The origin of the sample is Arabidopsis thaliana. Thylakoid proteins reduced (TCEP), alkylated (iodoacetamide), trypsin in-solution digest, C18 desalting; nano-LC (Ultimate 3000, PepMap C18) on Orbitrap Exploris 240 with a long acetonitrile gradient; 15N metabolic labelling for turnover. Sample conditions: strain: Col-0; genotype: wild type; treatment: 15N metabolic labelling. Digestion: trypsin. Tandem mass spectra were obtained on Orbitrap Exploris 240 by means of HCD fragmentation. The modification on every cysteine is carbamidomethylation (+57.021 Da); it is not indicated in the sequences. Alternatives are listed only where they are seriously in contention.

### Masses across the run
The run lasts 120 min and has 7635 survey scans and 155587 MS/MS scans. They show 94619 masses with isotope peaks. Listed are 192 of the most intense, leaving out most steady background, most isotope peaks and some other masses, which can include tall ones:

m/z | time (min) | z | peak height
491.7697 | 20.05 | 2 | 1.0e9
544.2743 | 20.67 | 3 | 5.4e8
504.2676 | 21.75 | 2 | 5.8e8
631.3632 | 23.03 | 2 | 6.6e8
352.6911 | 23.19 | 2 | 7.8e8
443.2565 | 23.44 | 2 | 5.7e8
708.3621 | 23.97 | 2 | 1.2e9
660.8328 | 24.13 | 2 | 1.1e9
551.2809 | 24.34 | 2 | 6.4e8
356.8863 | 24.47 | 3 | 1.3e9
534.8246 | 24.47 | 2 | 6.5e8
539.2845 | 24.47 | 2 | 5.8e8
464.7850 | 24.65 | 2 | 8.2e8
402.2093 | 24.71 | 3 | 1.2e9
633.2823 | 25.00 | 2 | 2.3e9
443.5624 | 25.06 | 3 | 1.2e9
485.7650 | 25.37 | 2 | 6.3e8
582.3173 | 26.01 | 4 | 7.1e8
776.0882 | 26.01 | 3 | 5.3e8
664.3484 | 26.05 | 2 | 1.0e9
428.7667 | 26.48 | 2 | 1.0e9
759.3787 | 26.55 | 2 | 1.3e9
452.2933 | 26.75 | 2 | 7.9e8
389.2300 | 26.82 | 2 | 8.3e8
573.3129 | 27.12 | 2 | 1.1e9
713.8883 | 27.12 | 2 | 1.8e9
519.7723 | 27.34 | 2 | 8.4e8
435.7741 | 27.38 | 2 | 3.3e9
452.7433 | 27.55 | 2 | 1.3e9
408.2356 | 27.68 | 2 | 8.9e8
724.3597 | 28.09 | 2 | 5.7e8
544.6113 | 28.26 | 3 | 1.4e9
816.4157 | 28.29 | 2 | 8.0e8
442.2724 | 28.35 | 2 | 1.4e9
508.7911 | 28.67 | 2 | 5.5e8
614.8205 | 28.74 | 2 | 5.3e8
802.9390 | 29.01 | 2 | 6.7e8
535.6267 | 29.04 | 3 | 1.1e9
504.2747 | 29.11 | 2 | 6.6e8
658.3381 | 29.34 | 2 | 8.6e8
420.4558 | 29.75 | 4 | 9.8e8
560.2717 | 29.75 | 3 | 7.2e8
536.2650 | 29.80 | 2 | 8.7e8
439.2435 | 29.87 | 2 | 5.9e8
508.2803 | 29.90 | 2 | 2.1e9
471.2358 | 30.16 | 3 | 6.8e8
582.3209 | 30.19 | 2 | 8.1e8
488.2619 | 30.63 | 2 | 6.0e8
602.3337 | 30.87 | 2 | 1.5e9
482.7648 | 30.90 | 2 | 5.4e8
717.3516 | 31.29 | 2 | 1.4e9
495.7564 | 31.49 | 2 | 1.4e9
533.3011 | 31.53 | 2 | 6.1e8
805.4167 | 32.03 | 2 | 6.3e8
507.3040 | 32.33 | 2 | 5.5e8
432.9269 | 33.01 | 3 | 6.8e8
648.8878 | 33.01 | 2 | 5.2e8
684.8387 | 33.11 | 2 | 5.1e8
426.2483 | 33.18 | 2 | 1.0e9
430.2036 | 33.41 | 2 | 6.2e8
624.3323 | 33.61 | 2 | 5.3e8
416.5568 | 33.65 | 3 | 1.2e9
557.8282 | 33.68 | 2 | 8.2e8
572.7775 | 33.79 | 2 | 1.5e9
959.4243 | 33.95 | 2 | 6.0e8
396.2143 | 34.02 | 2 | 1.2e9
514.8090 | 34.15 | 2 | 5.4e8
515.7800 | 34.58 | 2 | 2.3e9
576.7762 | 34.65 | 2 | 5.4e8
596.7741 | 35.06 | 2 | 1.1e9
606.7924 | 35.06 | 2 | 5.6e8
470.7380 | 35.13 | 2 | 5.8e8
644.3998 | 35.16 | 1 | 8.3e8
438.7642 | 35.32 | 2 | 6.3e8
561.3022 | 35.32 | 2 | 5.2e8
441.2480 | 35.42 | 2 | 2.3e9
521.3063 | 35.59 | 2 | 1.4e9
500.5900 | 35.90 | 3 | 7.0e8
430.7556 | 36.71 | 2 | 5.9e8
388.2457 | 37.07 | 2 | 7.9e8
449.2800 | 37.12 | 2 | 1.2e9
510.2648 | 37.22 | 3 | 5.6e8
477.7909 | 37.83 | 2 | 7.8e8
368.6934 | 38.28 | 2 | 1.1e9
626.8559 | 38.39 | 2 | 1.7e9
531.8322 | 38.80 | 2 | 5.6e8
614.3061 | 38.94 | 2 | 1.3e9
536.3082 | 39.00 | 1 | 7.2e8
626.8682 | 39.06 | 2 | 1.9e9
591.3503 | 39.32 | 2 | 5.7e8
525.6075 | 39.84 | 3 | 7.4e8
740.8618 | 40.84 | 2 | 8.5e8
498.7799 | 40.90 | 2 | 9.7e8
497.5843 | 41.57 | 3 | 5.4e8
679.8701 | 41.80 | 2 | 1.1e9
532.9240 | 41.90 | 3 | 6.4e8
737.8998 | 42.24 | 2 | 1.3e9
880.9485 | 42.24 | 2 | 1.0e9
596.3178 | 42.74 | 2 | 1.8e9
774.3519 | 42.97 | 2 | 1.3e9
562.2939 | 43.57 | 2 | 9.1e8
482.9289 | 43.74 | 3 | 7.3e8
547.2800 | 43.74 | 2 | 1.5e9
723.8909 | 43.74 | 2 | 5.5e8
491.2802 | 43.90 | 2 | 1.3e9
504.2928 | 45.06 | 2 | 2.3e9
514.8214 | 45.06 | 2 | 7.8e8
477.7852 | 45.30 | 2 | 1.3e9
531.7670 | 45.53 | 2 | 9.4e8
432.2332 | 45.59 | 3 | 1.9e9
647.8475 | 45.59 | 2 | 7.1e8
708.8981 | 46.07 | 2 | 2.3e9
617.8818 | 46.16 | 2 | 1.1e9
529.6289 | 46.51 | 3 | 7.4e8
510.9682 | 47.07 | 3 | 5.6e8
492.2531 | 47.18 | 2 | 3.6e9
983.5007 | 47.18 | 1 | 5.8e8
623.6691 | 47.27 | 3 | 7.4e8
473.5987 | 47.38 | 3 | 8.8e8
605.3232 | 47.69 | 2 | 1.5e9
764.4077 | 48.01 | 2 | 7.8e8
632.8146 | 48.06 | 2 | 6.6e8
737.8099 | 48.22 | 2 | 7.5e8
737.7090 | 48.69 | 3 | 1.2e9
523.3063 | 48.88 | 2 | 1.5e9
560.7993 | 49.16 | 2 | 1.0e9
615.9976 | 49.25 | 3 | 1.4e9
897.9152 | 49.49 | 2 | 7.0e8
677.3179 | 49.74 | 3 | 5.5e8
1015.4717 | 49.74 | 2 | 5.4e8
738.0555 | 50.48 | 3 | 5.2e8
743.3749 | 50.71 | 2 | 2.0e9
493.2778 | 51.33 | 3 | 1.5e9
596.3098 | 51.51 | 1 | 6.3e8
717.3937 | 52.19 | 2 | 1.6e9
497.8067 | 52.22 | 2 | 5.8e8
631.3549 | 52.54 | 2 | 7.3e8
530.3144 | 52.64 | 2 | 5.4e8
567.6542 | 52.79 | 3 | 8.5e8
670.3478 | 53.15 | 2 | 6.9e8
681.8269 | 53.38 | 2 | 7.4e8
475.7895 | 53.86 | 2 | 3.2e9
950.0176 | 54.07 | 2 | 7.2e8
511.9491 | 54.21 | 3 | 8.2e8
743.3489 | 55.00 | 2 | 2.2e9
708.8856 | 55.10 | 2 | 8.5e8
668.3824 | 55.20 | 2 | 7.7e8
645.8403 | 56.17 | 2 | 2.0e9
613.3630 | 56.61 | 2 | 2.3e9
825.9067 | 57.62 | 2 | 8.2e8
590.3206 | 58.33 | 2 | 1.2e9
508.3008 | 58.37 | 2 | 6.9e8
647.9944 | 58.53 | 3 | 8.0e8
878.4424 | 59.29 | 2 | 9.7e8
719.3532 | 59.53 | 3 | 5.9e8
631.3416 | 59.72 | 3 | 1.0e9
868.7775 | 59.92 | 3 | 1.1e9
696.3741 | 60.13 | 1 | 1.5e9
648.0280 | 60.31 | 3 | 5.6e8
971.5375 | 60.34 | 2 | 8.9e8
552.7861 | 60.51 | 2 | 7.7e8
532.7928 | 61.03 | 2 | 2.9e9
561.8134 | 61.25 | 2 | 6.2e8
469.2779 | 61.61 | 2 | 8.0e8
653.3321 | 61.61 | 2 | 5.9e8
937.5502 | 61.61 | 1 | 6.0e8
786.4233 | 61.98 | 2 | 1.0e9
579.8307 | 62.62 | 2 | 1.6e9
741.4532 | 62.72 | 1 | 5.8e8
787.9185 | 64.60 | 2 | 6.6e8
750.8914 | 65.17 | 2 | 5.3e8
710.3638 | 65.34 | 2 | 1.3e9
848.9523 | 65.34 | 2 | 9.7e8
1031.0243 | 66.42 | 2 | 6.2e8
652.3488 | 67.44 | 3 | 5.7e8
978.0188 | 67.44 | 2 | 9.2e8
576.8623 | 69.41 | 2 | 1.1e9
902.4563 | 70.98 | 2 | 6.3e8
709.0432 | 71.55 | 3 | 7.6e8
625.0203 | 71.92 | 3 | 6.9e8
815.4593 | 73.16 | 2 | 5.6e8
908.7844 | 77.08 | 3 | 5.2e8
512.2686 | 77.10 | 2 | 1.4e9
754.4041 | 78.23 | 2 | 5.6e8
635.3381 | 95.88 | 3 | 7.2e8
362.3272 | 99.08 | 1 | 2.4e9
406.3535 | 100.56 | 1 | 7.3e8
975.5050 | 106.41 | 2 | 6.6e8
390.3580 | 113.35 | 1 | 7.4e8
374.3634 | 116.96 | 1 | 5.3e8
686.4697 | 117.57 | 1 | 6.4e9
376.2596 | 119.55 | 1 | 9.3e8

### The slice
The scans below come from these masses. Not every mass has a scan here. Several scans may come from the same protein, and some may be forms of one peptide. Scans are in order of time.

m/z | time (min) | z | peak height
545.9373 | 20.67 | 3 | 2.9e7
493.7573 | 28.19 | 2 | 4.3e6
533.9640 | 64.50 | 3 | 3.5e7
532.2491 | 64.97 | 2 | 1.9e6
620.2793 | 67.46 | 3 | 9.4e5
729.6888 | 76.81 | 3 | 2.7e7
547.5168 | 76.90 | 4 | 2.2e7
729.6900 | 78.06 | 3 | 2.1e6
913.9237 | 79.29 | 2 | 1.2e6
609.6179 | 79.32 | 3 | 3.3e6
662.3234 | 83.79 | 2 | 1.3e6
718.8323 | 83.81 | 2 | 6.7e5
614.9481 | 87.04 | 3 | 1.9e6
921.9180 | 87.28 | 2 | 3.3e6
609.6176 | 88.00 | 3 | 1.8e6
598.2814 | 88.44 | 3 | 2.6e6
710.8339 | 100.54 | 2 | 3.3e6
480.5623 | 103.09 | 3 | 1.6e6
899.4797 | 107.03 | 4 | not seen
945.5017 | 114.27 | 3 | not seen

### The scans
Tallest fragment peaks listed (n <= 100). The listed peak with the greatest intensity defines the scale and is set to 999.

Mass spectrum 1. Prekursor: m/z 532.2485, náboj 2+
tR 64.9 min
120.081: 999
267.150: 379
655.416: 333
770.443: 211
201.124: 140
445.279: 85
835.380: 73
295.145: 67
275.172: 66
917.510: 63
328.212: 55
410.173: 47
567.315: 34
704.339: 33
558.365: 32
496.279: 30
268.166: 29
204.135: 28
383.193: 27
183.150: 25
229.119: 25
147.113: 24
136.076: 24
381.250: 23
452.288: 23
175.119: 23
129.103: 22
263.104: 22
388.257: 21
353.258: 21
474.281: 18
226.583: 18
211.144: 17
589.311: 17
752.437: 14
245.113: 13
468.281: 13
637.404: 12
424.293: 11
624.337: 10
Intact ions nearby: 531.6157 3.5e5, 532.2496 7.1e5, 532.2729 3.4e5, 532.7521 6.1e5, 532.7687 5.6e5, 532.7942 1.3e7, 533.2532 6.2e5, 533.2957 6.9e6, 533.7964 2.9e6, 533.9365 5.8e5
Putative IDs: {"DIMDDWLR": "fairly confident, 85%", "other": "doubtful, 15%"}
Source protein: Photosystem II D2 protein (psbD, P56761)
Peak annotations: {"175.119": "y1", "474.281": "y3", "589.311": "y4", "704.339": "y5", "835.380": "y6", "229.119": "b2", "201.124": "a2"}

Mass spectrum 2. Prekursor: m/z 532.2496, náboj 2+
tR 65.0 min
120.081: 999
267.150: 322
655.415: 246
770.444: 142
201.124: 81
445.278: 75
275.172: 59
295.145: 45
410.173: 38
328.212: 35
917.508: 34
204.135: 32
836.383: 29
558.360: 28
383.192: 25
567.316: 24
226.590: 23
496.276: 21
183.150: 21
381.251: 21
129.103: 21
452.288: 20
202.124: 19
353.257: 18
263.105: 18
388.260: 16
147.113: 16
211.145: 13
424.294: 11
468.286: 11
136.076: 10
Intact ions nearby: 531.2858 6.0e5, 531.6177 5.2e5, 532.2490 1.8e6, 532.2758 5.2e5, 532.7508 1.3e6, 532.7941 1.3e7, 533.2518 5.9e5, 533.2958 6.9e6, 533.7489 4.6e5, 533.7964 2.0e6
Putative IDs: {"DIMDDWLR": "tentative, 45%", "other": "tentative, 55%"}
Source protein: Photosystem II D2 protein (psbD, P56761), if the peptide is right
Peak annotations: {"201.124": "a2"}

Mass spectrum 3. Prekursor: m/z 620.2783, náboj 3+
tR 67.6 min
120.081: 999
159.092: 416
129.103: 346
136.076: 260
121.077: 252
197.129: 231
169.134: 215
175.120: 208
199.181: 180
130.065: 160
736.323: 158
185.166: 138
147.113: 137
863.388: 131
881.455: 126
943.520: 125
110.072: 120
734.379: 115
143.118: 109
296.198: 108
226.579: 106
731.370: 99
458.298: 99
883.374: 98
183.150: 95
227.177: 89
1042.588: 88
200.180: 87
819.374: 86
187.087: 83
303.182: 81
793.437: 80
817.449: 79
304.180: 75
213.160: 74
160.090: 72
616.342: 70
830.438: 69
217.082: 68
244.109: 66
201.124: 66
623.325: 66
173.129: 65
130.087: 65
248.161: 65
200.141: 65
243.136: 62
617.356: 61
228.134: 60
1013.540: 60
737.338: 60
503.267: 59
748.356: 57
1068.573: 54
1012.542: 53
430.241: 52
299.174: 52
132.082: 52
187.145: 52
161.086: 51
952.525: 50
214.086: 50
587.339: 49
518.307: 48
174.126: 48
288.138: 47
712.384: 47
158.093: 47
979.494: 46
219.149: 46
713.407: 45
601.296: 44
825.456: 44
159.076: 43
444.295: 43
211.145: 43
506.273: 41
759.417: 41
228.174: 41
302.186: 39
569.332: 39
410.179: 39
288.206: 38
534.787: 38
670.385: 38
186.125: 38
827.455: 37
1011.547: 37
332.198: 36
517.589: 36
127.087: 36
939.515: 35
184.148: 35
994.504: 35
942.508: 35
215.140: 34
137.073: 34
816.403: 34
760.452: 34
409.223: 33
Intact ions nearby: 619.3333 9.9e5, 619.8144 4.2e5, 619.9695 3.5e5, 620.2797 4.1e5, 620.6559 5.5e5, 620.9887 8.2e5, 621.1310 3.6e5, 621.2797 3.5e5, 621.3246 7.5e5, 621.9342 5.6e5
Putative IDs: {"DEKDLFDIM[Oxidation]DDW[Dioxidation]LR": "leaning, 75%", "other": "doubtful, 25%"}
Source protein: Photosystem II D2 protein (psbD, P56761), if the peptide is right
Peak annotations: {"175.120": "y1", "288.206": "y2", "506.273": "y3", "736.323": "y5", "883.374": "y6", "187.087": "b3++", "601.296": "b5", "748.356": "b6", "863.388": "b7", "158.093": "y1-NH3", "217.082": "a2", "120.081": "F immonium", "159.092": "W immonium"}

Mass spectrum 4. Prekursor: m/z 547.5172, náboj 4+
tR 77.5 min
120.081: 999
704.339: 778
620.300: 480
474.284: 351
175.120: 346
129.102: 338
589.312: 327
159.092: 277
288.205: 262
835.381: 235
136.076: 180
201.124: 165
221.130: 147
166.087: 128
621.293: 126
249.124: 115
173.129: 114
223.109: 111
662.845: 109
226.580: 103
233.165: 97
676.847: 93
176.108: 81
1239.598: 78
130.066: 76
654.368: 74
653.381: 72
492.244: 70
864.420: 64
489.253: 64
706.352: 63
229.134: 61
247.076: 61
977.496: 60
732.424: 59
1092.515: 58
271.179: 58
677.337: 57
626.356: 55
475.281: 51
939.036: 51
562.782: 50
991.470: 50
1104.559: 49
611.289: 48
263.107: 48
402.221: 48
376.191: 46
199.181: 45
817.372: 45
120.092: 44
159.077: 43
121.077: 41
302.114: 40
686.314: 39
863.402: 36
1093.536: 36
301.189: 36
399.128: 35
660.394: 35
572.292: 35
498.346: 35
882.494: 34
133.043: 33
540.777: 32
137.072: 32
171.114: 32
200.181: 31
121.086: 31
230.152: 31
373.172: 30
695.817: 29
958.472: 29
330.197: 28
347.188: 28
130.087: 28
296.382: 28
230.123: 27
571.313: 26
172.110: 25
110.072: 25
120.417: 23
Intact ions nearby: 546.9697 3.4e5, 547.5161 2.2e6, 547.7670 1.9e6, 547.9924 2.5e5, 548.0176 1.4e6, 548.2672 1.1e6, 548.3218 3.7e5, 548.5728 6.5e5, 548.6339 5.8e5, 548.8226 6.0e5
Against scan 1, this peptide measures about 1123.56 Da heavier. Shared peaks include scan 1's y1, y3, y4, y5 and y6.
Putative IDs: {"FTKDEKDLFDIMDDWLR": "confident, 99%"}
Source protein: Photosystem II D2 protein (psbD, P56761)
Peak annotations: {"175.120": "y1", "288.205": "y2", "474.284": "y3", "589.312": "y4", "704.339": "y5", "835.381": "y6", "249.124": "b2", "492.244": "b4", "621.293": "b5", "864.420": "b7", "977.496": "b8", "489.253": "b8++", "562.782": "b9++", "1239.598": "b10", "620.300": "b10++", "676.847": "b11++", "271.179": "y2-NH3", "229.134": "y3-NH3++", "572.292": "y4-NH3", "817.372": "y6-H2O", "611.289": "b10-H2O++", "221.130": "a2", "230.152": "internal-TK", "247.076": "internal-MD", "302.114": "internal-DW", "373.172": "internal-KDE", "376.191": "internal-DLF", "120.081": "F immonium", "159.092": "W immonium"}

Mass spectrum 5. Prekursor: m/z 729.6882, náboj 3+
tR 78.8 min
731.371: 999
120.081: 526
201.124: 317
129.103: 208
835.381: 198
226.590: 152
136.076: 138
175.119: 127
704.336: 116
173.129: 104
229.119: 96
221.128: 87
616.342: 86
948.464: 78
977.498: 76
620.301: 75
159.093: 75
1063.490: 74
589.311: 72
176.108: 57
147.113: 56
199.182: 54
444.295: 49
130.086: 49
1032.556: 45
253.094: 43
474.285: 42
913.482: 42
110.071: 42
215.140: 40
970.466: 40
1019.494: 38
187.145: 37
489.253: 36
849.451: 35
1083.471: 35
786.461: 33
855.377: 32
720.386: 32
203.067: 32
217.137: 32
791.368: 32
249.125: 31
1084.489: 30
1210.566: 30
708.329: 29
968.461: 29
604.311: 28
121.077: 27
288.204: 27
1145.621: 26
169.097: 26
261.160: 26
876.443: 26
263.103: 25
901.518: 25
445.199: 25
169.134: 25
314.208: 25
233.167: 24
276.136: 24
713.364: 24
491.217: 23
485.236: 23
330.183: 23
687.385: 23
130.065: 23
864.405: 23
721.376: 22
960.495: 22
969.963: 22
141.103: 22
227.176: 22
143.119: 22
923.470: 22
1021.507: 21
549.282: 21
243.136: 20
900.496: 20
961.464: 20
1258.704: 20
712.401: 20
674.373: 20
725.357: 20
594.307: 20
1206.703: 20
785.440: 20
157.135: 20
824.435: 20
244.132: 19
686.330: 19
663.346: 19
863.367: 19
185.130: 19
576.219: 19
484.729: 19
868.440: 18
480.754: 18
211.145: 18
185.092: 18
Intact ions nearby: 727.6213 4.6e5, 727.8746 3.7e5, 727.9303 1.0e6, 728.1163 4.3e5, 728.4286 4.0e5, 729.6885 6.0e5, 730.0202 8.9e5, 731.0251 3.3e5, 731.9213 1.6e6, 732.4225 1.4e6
Same neutral mass as scan 4, in a different charge state. The peaks in common include that scan's b8++, b10++, y1, y2, y3, y4, y5 and y6.
Putative IDs: {"FTKDEKDLFDIMDDWLR": "confident, 99%"}
Source protein: Photosystem II D2 protein (psbD, P56761)
Peak annotations: {"175.119": "y1", "288.204": "y2", "474.285": "y3", "589.311": "y4", "704.336": "y5", "835.381": "y6", "948.464": "y7", "1063.490": "y8", "1210.566": "y9", "969.963": "y15++", "249.125": "b2", "864.405": "b7", "977.498": "b8", "489.253": "b8++", "620.301": "b10++", "686.330": "y5-H2O", "961.464": "y15-NH3++", "731.371": "b6-H2O", "791.368": "b13-NH3++", "221.128": "a2", "201.124": "internal-DL-CO", "229.119": "internal-DL", "233.167": "internal-LF-CO", "244.132": "internal-KD", "261.160": "internal-LF", "263.103": "internal-FD", "491.217": "internal-DLFD", "120.081": "F immonium", "159.093": "W immonium", "970.466": "y15++ M+1"}

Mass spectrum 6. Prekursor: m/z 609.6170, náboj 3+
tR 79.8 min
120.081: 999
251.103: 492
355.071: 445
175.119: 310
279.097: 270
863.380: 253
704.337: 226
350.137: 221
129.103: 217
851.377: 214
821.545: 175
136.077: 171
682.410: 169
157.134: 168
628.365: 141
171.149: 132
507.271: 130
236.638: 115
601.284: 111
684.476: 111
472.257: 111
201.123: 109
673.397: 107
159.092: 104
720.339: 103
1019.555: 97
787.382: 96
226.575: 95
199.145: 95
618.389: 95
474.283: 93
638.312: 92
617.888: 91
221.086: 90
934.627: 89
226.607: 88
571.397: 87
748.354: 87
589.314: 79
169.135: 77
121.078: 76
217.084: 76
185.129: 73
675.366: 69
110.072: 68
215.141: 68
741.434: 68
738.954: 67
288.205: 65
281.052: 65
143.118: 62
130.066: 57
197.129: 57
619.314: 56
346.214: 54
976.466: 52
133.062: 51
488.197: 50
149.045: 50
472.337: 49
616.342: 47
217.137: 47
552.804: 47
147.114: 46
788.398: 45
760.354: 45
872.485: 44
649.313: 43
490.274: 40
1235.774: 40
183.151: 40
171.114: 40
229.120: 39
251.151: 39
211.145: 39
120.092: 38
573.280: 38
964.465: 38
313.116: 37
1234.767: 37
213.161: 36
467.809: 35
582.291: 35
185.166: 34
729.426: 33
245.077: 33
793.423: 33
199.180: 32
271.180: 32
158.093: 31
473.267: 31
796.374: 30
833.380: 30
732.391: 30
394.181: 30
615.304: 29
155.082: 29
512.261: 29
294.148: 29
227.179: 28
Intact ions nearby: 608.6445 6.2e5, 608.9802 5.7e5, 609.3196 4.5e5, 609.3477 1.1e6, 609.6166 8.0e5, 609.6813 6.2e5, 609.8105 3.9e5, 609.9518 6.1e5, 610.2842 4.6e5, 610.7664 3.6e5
Compared with scan 4, this peptide measures about 360.21 Da lighter. Shared peaks include scan 4's y1, y2, y3, y4 and y5.
Putative IDs: {"DEKDLFDIM[Oxidation]DDWLR": "confident, 99%"}
Source protein: Photosystem II D2 protein (psbD, P56761)
Peak annotations: {"175.119": "y1", "288.205": "y2", "474.283": "y3", "589.314": "y4", "704.337": "y5", "851.377": "y6", "964.465": "y7", "245.077": "b2", "488.197": "b4", "601.284": "b5", "748.354": "b6", "863.380": "b7", "976.466": "b8", "158.093": "y1-NH3", "271.180": "y2-NH3", "217.084": "a2", "120.081": "F immonium", "159.092": "W immonium"}
Further peaks fit a co-eluting peptide: DYAIEGGSVLHLVLALR (3+), giving b2 279.097, b3 350.137, y5 571.397, y6 684.476, y8 934.627, y12 1234.767

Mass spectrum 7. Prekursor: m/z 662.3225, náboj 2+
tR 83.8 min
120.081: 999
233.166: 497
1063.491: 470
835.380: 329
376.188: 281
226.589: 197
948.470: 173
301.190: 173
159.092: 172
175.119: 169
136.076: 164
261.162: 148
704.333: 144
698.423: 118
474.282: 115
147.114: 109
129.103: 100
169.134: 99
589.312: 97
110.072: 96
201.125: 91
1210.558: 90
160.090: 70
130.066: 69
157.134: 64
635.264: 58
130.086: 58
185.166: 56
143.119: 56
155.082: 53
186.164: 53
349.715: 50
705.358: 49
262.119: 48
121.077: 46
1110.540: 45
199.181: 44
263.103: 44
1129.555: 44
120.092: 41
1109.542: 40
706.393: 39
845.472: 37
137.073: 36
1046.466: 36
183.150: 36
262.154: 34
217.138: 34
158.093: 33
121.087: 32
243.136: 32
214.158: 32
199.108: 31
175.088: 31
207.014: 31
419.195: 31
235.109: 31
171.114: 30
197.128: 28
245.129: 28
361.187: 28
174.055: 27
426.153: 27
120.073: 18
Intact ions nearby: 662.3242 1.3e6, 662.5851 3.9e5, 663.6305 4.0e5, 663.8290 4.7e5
Compared with scan 1, the neutral mass is about 260.15 Da heavier. Recurring here: scan 1's y1, y3, y4, y5 and y6.
Putative IDs: {"LFDIMDDWLR": "confident, 99%"}
Source protein: Photosystem II D2 protein (psbD, P56761)
Peak annotations: {"175.119": "y1", "474.282": "y3", "589.312": "y4", "704.333": "y5", "835.380": "y6", "948.470": "y7", "1063.491": "y8", "1210.558": "y9", "261.162": "b2", "376.188": "b3", "158.093": "y1-NH3", "1046.466": "y8-NH3", "233.166": "a2", "235.109": "internal-FD-CO", "263.103": "internal-FD", "120.081": "F immonium", "159.092": "W immonium"}

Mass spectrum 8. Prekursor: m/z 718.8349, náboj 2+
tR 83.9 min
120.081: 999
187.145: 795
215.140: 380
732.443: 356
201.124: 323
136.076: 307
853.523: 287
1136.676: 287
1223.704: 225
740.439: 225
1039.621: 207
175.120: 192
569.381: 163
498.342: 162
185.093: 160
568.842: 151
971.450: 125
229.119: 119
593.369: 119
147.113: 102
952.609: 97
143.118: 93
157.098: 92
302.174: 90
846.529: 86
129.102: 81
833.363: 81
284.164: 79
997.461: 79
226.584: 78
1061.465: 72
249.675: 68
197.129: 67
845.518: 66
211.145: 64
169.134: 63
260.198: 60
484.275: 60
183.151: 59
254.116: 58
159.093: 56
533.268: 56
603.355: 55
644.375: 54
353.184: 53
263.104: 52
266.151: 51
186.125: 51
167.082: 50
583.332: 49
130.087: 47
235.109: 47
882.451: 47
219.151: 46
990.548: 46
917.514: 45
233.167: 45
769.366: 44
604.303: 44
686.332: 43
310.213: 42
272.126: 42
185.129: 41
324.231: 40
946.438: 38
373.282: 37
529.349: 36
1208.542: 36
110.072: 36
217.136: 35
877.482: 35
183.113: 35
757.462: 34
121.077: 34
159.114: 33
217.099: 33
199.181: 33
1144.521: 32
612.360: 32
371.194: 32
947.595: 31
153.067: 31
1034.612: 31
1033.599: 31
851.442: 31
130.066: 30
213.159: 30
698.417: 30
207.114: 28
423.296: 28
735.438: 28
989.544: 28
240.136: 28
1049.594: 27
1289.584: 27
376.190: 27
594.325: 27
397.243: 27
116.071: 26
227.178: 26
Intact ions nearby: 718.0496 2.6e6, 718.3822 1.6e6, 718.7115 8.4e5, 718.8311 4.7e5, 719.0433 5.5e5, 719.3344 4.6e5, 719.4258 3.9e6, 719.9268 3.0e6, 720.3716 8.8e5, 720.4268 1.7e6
Putative IDs: {"DLFDIM[Oxidation]D[Dehydrated]DWLR": "doubtful, 25%", "DLFDIM[Oxidation]DD[Dehydrated]WLR": "doubtful, 25%", "other": "tentative, 50%"}
The doubt is over which residue is modified.
Source protein: Photosystem II D2 protein (psbD, P56761), if the peptide is right
Peak annotations, taking the likeliest candidate: {"175.120": "y1", "686.332": "y5", "833.363": "y6", "946.438": "y7", "1061.465": "y8", "1208.542": "y9", "229.119": "b2", "376.190": "b3", "604.303": "b5", "769.366": "y6-CH4SO", "882.451": "y7-CH4SO", "201.124": "a2", "120.081": "F immonium", "159.093": "W immonium"}

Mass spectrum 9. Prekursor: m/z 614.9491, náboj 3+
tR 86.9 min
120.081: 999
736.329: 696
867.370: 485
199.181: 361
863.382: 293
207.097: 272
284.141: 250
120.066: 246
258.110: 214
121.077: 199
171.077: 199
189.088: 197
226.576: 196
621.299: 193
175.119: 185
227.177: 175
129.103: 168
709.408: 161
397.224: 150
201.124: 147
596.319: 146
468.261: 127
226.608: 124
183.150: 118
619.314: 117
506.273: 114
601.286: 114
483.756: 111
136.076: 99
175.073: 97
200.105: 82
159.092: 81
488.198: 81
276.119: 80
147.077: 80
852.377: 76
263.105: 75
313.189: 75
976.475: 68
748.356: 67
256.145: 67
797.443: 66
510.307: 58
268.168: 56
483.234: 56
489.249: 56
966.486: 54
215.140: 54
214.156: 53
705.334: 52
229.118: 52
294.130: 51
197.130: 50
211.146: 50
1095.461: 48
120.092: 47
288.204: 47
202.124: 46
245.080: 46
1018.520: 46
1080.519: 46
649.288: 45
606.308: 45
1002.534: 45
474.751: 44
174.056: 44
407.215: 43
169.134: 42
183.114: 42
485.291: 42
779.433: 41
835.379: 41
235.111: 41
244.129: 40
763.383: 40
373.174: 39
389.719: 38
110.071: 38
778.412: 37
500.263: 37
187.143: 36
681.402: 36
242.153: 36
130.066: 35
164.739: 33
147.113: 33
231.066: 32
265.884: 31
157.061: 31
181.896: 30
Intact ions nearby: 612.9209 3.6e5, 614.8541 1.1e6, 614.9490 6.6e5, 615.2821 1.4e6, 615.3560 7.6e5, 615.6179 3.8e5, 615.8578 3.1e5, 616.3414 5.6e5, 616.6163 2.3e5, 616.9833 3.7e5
Compared with scan 6, the neutral mass is about 16.00 Da heavier. Shared peaks include scan 6's b2, b4, b5, b6, b7, b8, y1 and y2. Shifted by that mass: that scan's y6 to 867.370.
Putative IDs: {"DEKDLFDIMDDW[Dioxidation]LR": "fairly confident, 90%"}
Source protein: Photosystem II D2 protein (psbD, P56761)
Peak annotations: {"175.119": "y1", "288.204": "y2", "506.273": "y3", "621.299": "y4", "736.329": "y5", "867.370": "y6", "245.080": "b2", "373.174": "b3", "488.198": "b4", "601.286": "b5", "748.356": "b6", "863.382": "b7", "976.475": "b8", "489.249": "y3-NH3", "120.081": "F immonium", "159.092": "W immonium"}

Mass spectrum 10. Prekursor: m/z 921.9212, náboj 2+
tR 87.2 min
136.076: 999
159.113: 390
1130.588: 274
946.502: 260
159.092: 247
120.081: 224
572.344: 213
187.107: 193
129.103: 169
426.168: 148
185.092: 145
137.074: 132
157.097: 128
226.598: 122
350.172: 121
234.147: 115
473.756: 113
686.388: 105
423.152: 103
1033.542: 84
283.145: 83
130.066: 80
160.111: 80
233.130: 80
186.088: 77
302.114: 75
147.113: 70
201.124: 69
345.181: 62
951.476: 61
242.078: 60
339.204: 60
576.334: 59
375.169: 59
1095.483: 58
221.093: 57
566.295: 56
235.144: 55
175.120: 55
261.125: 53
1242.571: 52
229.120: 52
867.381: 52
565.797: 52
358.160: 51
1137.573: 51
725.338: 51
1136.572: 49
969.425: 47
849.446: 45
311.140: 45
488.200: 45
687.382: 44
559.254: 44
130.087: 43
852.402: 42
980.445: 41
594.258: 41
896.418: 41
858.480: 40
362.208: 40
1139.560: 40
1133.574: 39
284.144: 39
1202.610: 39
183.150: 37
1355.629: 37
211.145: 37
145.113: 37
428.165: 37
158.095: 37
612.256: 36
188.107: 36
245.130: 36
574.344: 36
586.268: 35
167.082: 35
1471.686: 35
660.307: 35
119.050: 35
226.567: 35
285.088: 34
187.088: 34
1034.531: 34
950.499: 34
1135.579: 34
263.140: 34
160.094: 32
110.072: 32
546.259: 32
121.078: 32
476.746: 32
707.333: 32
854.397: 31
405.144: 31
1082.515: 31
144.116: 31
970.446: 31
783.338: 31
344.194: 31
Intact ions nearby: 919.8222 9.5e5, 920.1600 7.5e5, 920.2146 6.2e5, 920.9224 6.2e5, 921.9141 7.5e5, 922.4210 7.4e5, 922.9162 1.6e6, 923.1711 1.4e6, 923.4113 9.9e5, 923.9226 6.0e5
Putative IDs: {"DEKDLFDIMDDW[Dioxidation]LR": "doubtful, 25%", "DEKDLFDIM[Dioxidation]DDWLR": "doubtful, 10%", "other": "leaning, 65%"}
The doubt is over which residue is modified.
Source protein: Photosystem II D2 protein (psbD, P56761), if the peptide is right
Peak annotations, taking the likeliest candidate: {"175.120": "y1", "867.381": "y6", "980.445": "y7", "1095.483": "y8", "1355.629": "y10", "488.200": "b4", "158.095": "y1-NH3", "345.181": "a3", "120.081": "F immonium", "159.092": "W immonium"}

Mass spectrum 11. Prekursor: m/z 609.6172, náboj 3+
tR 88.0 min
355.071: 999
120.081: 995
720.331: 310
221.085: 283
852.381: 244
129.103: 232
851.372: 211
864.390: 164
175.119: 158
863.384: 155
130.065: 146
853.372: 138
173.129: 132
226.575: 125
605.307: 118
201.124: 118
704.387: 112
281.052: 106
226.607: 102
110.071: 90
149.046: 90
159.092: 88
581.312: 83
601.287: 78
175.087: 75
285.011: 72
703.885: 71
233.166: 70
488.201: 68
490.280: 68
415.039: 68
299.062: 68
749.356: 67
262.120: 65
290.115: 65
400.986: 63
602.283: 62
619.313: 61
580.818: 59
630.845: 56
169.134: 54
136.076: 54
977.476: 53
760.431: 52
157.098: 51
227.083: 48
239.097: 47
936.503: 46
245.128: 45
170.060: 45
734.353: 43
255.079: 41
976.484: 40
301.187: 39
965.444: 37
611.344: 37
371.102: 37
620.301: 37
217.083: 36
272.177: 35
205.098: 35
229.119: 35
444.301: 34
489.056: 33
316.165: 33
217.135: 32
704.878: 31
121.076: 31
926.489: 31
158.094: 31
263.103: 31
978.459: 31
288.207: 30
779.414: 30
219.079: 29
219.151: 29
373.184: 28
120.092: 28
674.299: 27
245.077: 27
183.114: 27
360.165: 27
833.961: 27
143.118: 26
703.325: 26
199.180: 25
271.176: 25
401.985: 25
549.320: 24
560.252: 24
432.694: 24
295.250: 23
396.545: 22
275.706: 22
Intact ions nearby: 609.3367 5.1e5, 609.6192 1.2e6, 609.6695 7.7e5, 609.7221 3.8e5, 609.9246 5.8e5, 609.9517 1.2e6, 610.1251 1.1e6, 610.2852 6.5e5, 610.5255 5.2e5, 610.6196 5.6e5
Same precursor as scan 6, but 8 min later. A modification may sit on another residue here, which would move the fragments between the two sites. Recurring here: scan 6's b2, b4, b5, b7, y1, y2 and y6.
Putative IDs: {"DEKDLFDIMDDW[Oxidation]LR": "fairly confident, 90%"}
Source protein: Photosystem II D2 protein (psbD, P56761)
Peak annotations: {"175.119": "y1", "288.207": "y2", "490.280": "y3", "605.307": "y4", "720.331": "y5", "851.372": "y6", "245.077": "b2", "488.201": "b4", "601.287": "b5", "863.384": "b7", "158.094": "y1-NH3", "271.176": "y2-NH3", "217.083": "a2", "120.081": "F immonium", "159.092": "W immonium", "864.390": "b7 M+1"}

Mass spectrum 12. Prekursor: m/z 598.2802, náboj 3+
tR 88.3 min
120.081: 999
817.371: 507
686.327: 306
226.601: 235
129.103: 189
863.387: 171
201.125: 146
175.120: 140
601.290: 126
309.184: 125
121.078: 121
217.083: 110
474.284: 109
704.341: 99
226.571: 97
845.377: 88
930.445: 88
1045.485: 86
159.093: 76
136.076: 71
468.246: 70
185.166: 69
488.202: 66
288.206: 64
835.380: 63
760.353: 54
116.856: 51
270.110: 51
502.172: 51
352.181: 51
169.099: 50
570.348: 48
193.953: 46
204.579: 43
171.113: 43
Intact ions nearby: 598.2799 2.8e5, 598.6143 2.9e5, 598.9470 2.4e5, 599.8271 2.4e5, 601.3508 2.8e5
Putative IDs: no reliable match

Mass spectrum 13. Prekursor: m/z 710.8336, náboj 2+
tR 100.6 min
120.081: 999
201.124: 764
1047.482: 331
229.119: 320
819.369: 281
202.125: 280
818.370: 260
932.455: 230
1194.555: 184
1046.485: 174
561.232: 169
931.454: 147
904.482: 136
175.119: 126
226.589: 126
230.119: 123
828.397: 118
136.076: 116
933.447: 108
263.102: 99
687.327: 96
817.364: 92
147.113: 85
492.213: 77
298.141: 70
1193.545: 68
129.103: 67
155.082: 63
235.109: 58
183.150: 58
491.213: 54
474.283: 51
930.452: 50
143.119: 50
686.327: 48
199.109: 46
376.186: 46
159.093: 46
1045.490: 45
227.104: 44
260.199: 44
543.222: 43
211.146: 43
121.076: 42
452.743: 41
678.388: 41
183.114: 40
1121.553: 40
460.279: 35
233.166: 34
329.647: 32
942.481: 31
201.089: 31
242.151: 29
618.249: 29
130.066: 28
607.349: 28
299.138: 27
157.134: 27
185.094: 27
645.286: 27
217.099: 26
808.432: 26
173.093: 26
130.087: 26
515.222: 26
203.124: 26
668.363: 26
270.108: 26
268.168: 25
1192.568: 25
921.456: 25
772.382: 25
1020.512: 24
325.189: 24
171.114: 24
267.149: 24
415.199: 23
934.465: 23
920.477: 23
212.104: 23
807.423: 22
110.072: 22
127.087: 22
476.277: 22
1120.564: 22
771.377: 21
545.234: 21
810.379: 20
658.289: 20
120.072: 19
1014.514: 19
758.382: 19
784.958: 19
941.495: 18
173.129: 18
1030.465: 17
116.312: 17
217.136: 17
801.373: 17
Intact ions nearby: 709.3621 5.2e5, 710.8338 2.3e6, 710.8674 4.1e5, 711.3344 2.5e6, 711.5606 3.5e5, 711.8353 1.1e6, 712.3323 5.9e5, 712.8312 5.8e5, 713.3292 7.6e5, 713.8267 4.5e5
Putative IDs: {"DLFDIMD[Dehydrated]DWLR": "doubtful, 35%", "DLFDIMDD[Dehydrated]WLR": "doubtful, 35%", "other": "doubtful, 30%"}
The doubt is over which residue is modified.
Source protein: Photosystem II D2 protein (psbD, P56761), if the peptide is right
Peak annotations, taking the likeliest candidate: {"175.119": "y1", "474.283": "y3", "686.327": "y5", "817.364": "y6", "930.452": "y7", "1045.490": "y8", "229.119": "b2", "376.186": "b3", "491.213": "b4", "201.124": "a2", "415.199": "internal-DWL", "120.081": "F immonium", "159.093": "W immonium"}

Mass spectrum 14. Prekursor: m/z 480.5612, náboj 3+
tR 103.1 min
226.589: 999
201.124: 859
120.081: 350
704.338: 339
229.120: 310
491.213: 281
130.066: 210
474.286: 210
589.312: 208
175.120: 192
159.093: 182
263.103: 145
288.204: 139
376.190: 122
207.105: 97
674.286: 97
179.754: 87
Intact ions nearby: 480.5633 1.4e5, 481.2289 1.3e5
Putative IDs: {"DLFDIMDDWLR picked at isotope +1": "confident, 99%"}
Source protein: Photosystem II D2 protein (psbD, P56761)
Peak annotations: {"175.120": "y1", "288.204": "y2", "474.286": "y3", "589.312": "y4", "704.338": "y5", "229.120": "b2", "376.190": "b3", "491.213": "b4", "201.124": "a2", "263.103": "internal-FD", "120.081": "F immonium", "159.093": "W immonium"}

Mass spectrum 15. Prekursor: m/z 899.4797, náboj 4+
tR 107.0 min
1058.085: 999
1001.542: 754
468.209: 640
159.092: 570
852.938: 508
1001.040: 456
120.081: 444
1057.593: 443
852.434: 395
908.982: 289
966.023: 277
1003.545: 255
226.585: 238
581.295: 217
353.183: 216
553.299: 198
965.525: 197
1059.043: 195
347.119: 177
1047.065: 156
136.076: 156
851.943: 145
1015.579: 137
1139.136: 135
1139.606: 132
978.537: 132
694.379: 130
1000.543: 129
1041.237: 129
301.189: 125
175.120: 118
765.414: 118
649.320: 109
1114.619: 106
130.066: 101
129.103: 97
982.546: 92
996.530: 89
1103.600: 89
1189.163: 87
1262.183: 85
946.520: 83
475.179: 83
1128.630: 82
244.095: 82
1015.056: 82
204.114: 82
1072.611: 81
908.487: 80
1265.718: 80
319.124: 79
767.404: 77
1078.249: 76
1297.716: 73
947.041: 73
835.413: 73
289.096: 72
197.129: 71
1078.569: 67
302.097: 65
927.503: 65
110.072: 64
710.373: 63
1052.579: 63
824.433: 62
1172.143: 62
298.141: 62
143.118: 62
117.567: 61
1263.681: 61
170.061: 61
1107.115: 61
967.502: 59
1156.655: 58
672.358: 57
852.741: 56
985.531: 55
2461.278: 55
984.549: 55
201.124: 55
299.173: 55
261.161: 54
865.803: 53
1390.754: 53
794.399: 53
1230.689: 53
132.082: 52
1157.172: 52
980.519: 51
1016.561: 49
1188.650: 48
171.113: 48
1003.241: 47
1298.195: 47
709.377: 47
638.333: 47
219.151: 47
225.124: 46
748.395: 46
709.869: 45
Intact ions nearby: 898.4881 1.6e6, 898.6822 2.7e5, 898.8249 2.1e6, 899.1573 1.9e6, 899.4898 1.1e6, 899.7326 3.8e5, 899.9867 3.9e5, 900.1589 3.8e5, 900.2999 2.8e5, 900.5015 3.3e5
Putative IDs: {"WCQLGGLWAFVALHGAFALIGFM[Oxidation]LRQFELAR": "fairly confident, 90%"}
Source protein: Photosystem II D2 protein (psbD, P56761)
Peak annotations: {"175.120": "y1", "978.537": "y17++", "1047.065": "y18++", "1103.600": "y19++", "1139.136": "y20++", "1188.650": "y21++", "1262.183": "y22++", "1297.716": "y23++", "1390.754": "y24++", "927.503": "y24+++", "347.119": "b2", "475.179": "b3", "1015.579": "y8-NH3", "1156.655": "y21-CH4SO++", "1265.718": "y23-CH4SO++", "319.124": "a2", "110.072": "H immonium", "120.081": "F immonium", "159.092": "W immonium"}

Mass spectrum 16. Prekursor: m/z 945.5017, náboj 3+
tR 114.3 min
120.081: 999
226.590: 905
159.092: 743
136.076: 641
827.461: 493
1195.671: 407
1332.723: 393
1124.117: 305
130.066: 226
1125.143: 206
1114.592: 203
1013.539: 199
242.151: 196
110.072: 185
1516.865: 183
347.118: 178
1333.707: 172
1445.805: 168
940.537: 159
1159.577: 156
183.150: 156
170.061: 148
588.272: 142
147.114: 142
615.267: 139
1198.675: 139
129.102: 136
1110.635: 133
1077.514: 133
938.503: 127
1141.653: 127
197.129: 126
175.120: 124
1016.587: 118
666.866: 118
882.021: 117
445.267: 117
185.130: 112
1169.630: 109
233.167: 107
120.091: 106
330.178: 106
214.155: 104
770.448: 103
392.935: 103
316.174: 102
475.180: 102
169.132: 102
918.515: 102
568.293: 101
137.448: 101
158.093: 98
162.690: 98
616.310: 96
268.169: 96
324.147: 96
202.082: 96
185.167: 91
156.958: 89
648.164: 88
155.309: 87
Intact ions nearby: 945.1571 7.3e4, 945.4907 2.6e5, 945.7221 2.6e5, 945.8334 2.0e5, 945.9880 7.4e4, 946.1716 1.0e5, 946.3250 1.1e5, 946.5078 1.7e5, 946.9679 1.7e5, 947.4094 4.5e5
Relative to scan 15, this peptide measures about 760.41 Da lighter. The peaks in common include that scan's b2, b3 and y1. Moved by the same mass, divided by the ion's charge: that scan's y18++ to 666.866 (y12++ here).
Putative IDs: {"WCQLGGLWAFVALHGAFALIGFMLR": "fairly confident, 90%"}
Source protein: Photosystem II D2 protein (psbD, P56761)
Peak annotations: {"175.120": "y1", "1195.671": "y11", "1332.723": "y12", "666.866": "y12++", "1445.805": "y13", "1516.865": "y14", "1124.117": "y21++", "347.118": "b2", "475.180": "b3", "158.093": "y1-NH3", "110.072": "H immonium", "120.081": "F immonium", "159.092": "W immonium"}

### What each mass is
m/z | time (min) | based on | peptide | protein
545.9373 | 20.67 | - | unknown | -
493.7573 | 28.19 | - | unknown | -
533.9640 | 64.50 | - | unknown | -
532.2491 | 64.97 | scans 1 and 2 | DIMDDWLR | psbD
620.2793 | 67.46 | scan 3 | DEKDLFDIM[Oxidation]DDW[Dioxidation]LR (uncertain) | psbD, if the peptide is right
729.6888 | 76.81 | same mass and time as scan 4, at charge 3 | FTKDEKDLFDIMDDWLR | psbD
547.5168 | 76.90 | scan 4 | FTKDEKDLFDIMDDWLR | psbD
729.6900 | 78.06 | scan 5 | FTKDEKDLFDIMDDWLR | psbD
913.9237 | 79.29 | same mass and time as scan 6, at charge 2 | DEKDLFDIM[Oxidation]DDWLR | psbD
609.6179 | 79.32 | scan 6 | DEKDLFDIM[Oxidation]DDWLR | psbD
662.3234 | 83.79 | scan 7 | LFDIMDDWLR | psbD
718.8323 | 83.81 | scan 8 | DLFDIM[Oxidation]D[Dehydrated]DWLR (only a guess) | psbD, if the peptide is right
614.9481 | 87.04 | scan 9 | DEKDLFDIMDDW[Dioxidation]LR | psbD
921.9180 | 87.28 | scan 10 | DEKDLFDIMDDW[Dioxidation]LR (only a guess) | psbD, if the peptide is right
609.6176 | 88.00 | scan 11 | DEKDLFDIMDDW[Oxidation]LR | psbD
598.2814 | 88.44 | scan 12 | unknown | -
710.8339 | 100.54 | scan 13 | DLFDIMD[Dehydrated]DWLR (only a guess) | psbD, if the peptide is right
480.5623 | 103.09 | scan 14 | DLFDIMDDWLR picked at isotope +1 | psbD
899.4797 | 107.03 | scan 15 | WCQLGGLWAFVALHGAFALIGFM[Oxidation]LRQFELAR | psbD
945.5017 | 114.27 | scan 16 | WCQLGGLWAFVALHGAFALIGFMLR | psbD

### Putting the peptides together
- Scans 1, 4, 5, 6, 7, 9, 11, 14, 15 and 16: 7 peptides of Photosystem II D2 protein (psbD, P56761). These scans cover residues 8-24 and 105-135 of its 353 residues. Scans 2, 3, 8, 10 and 13 may belong here too.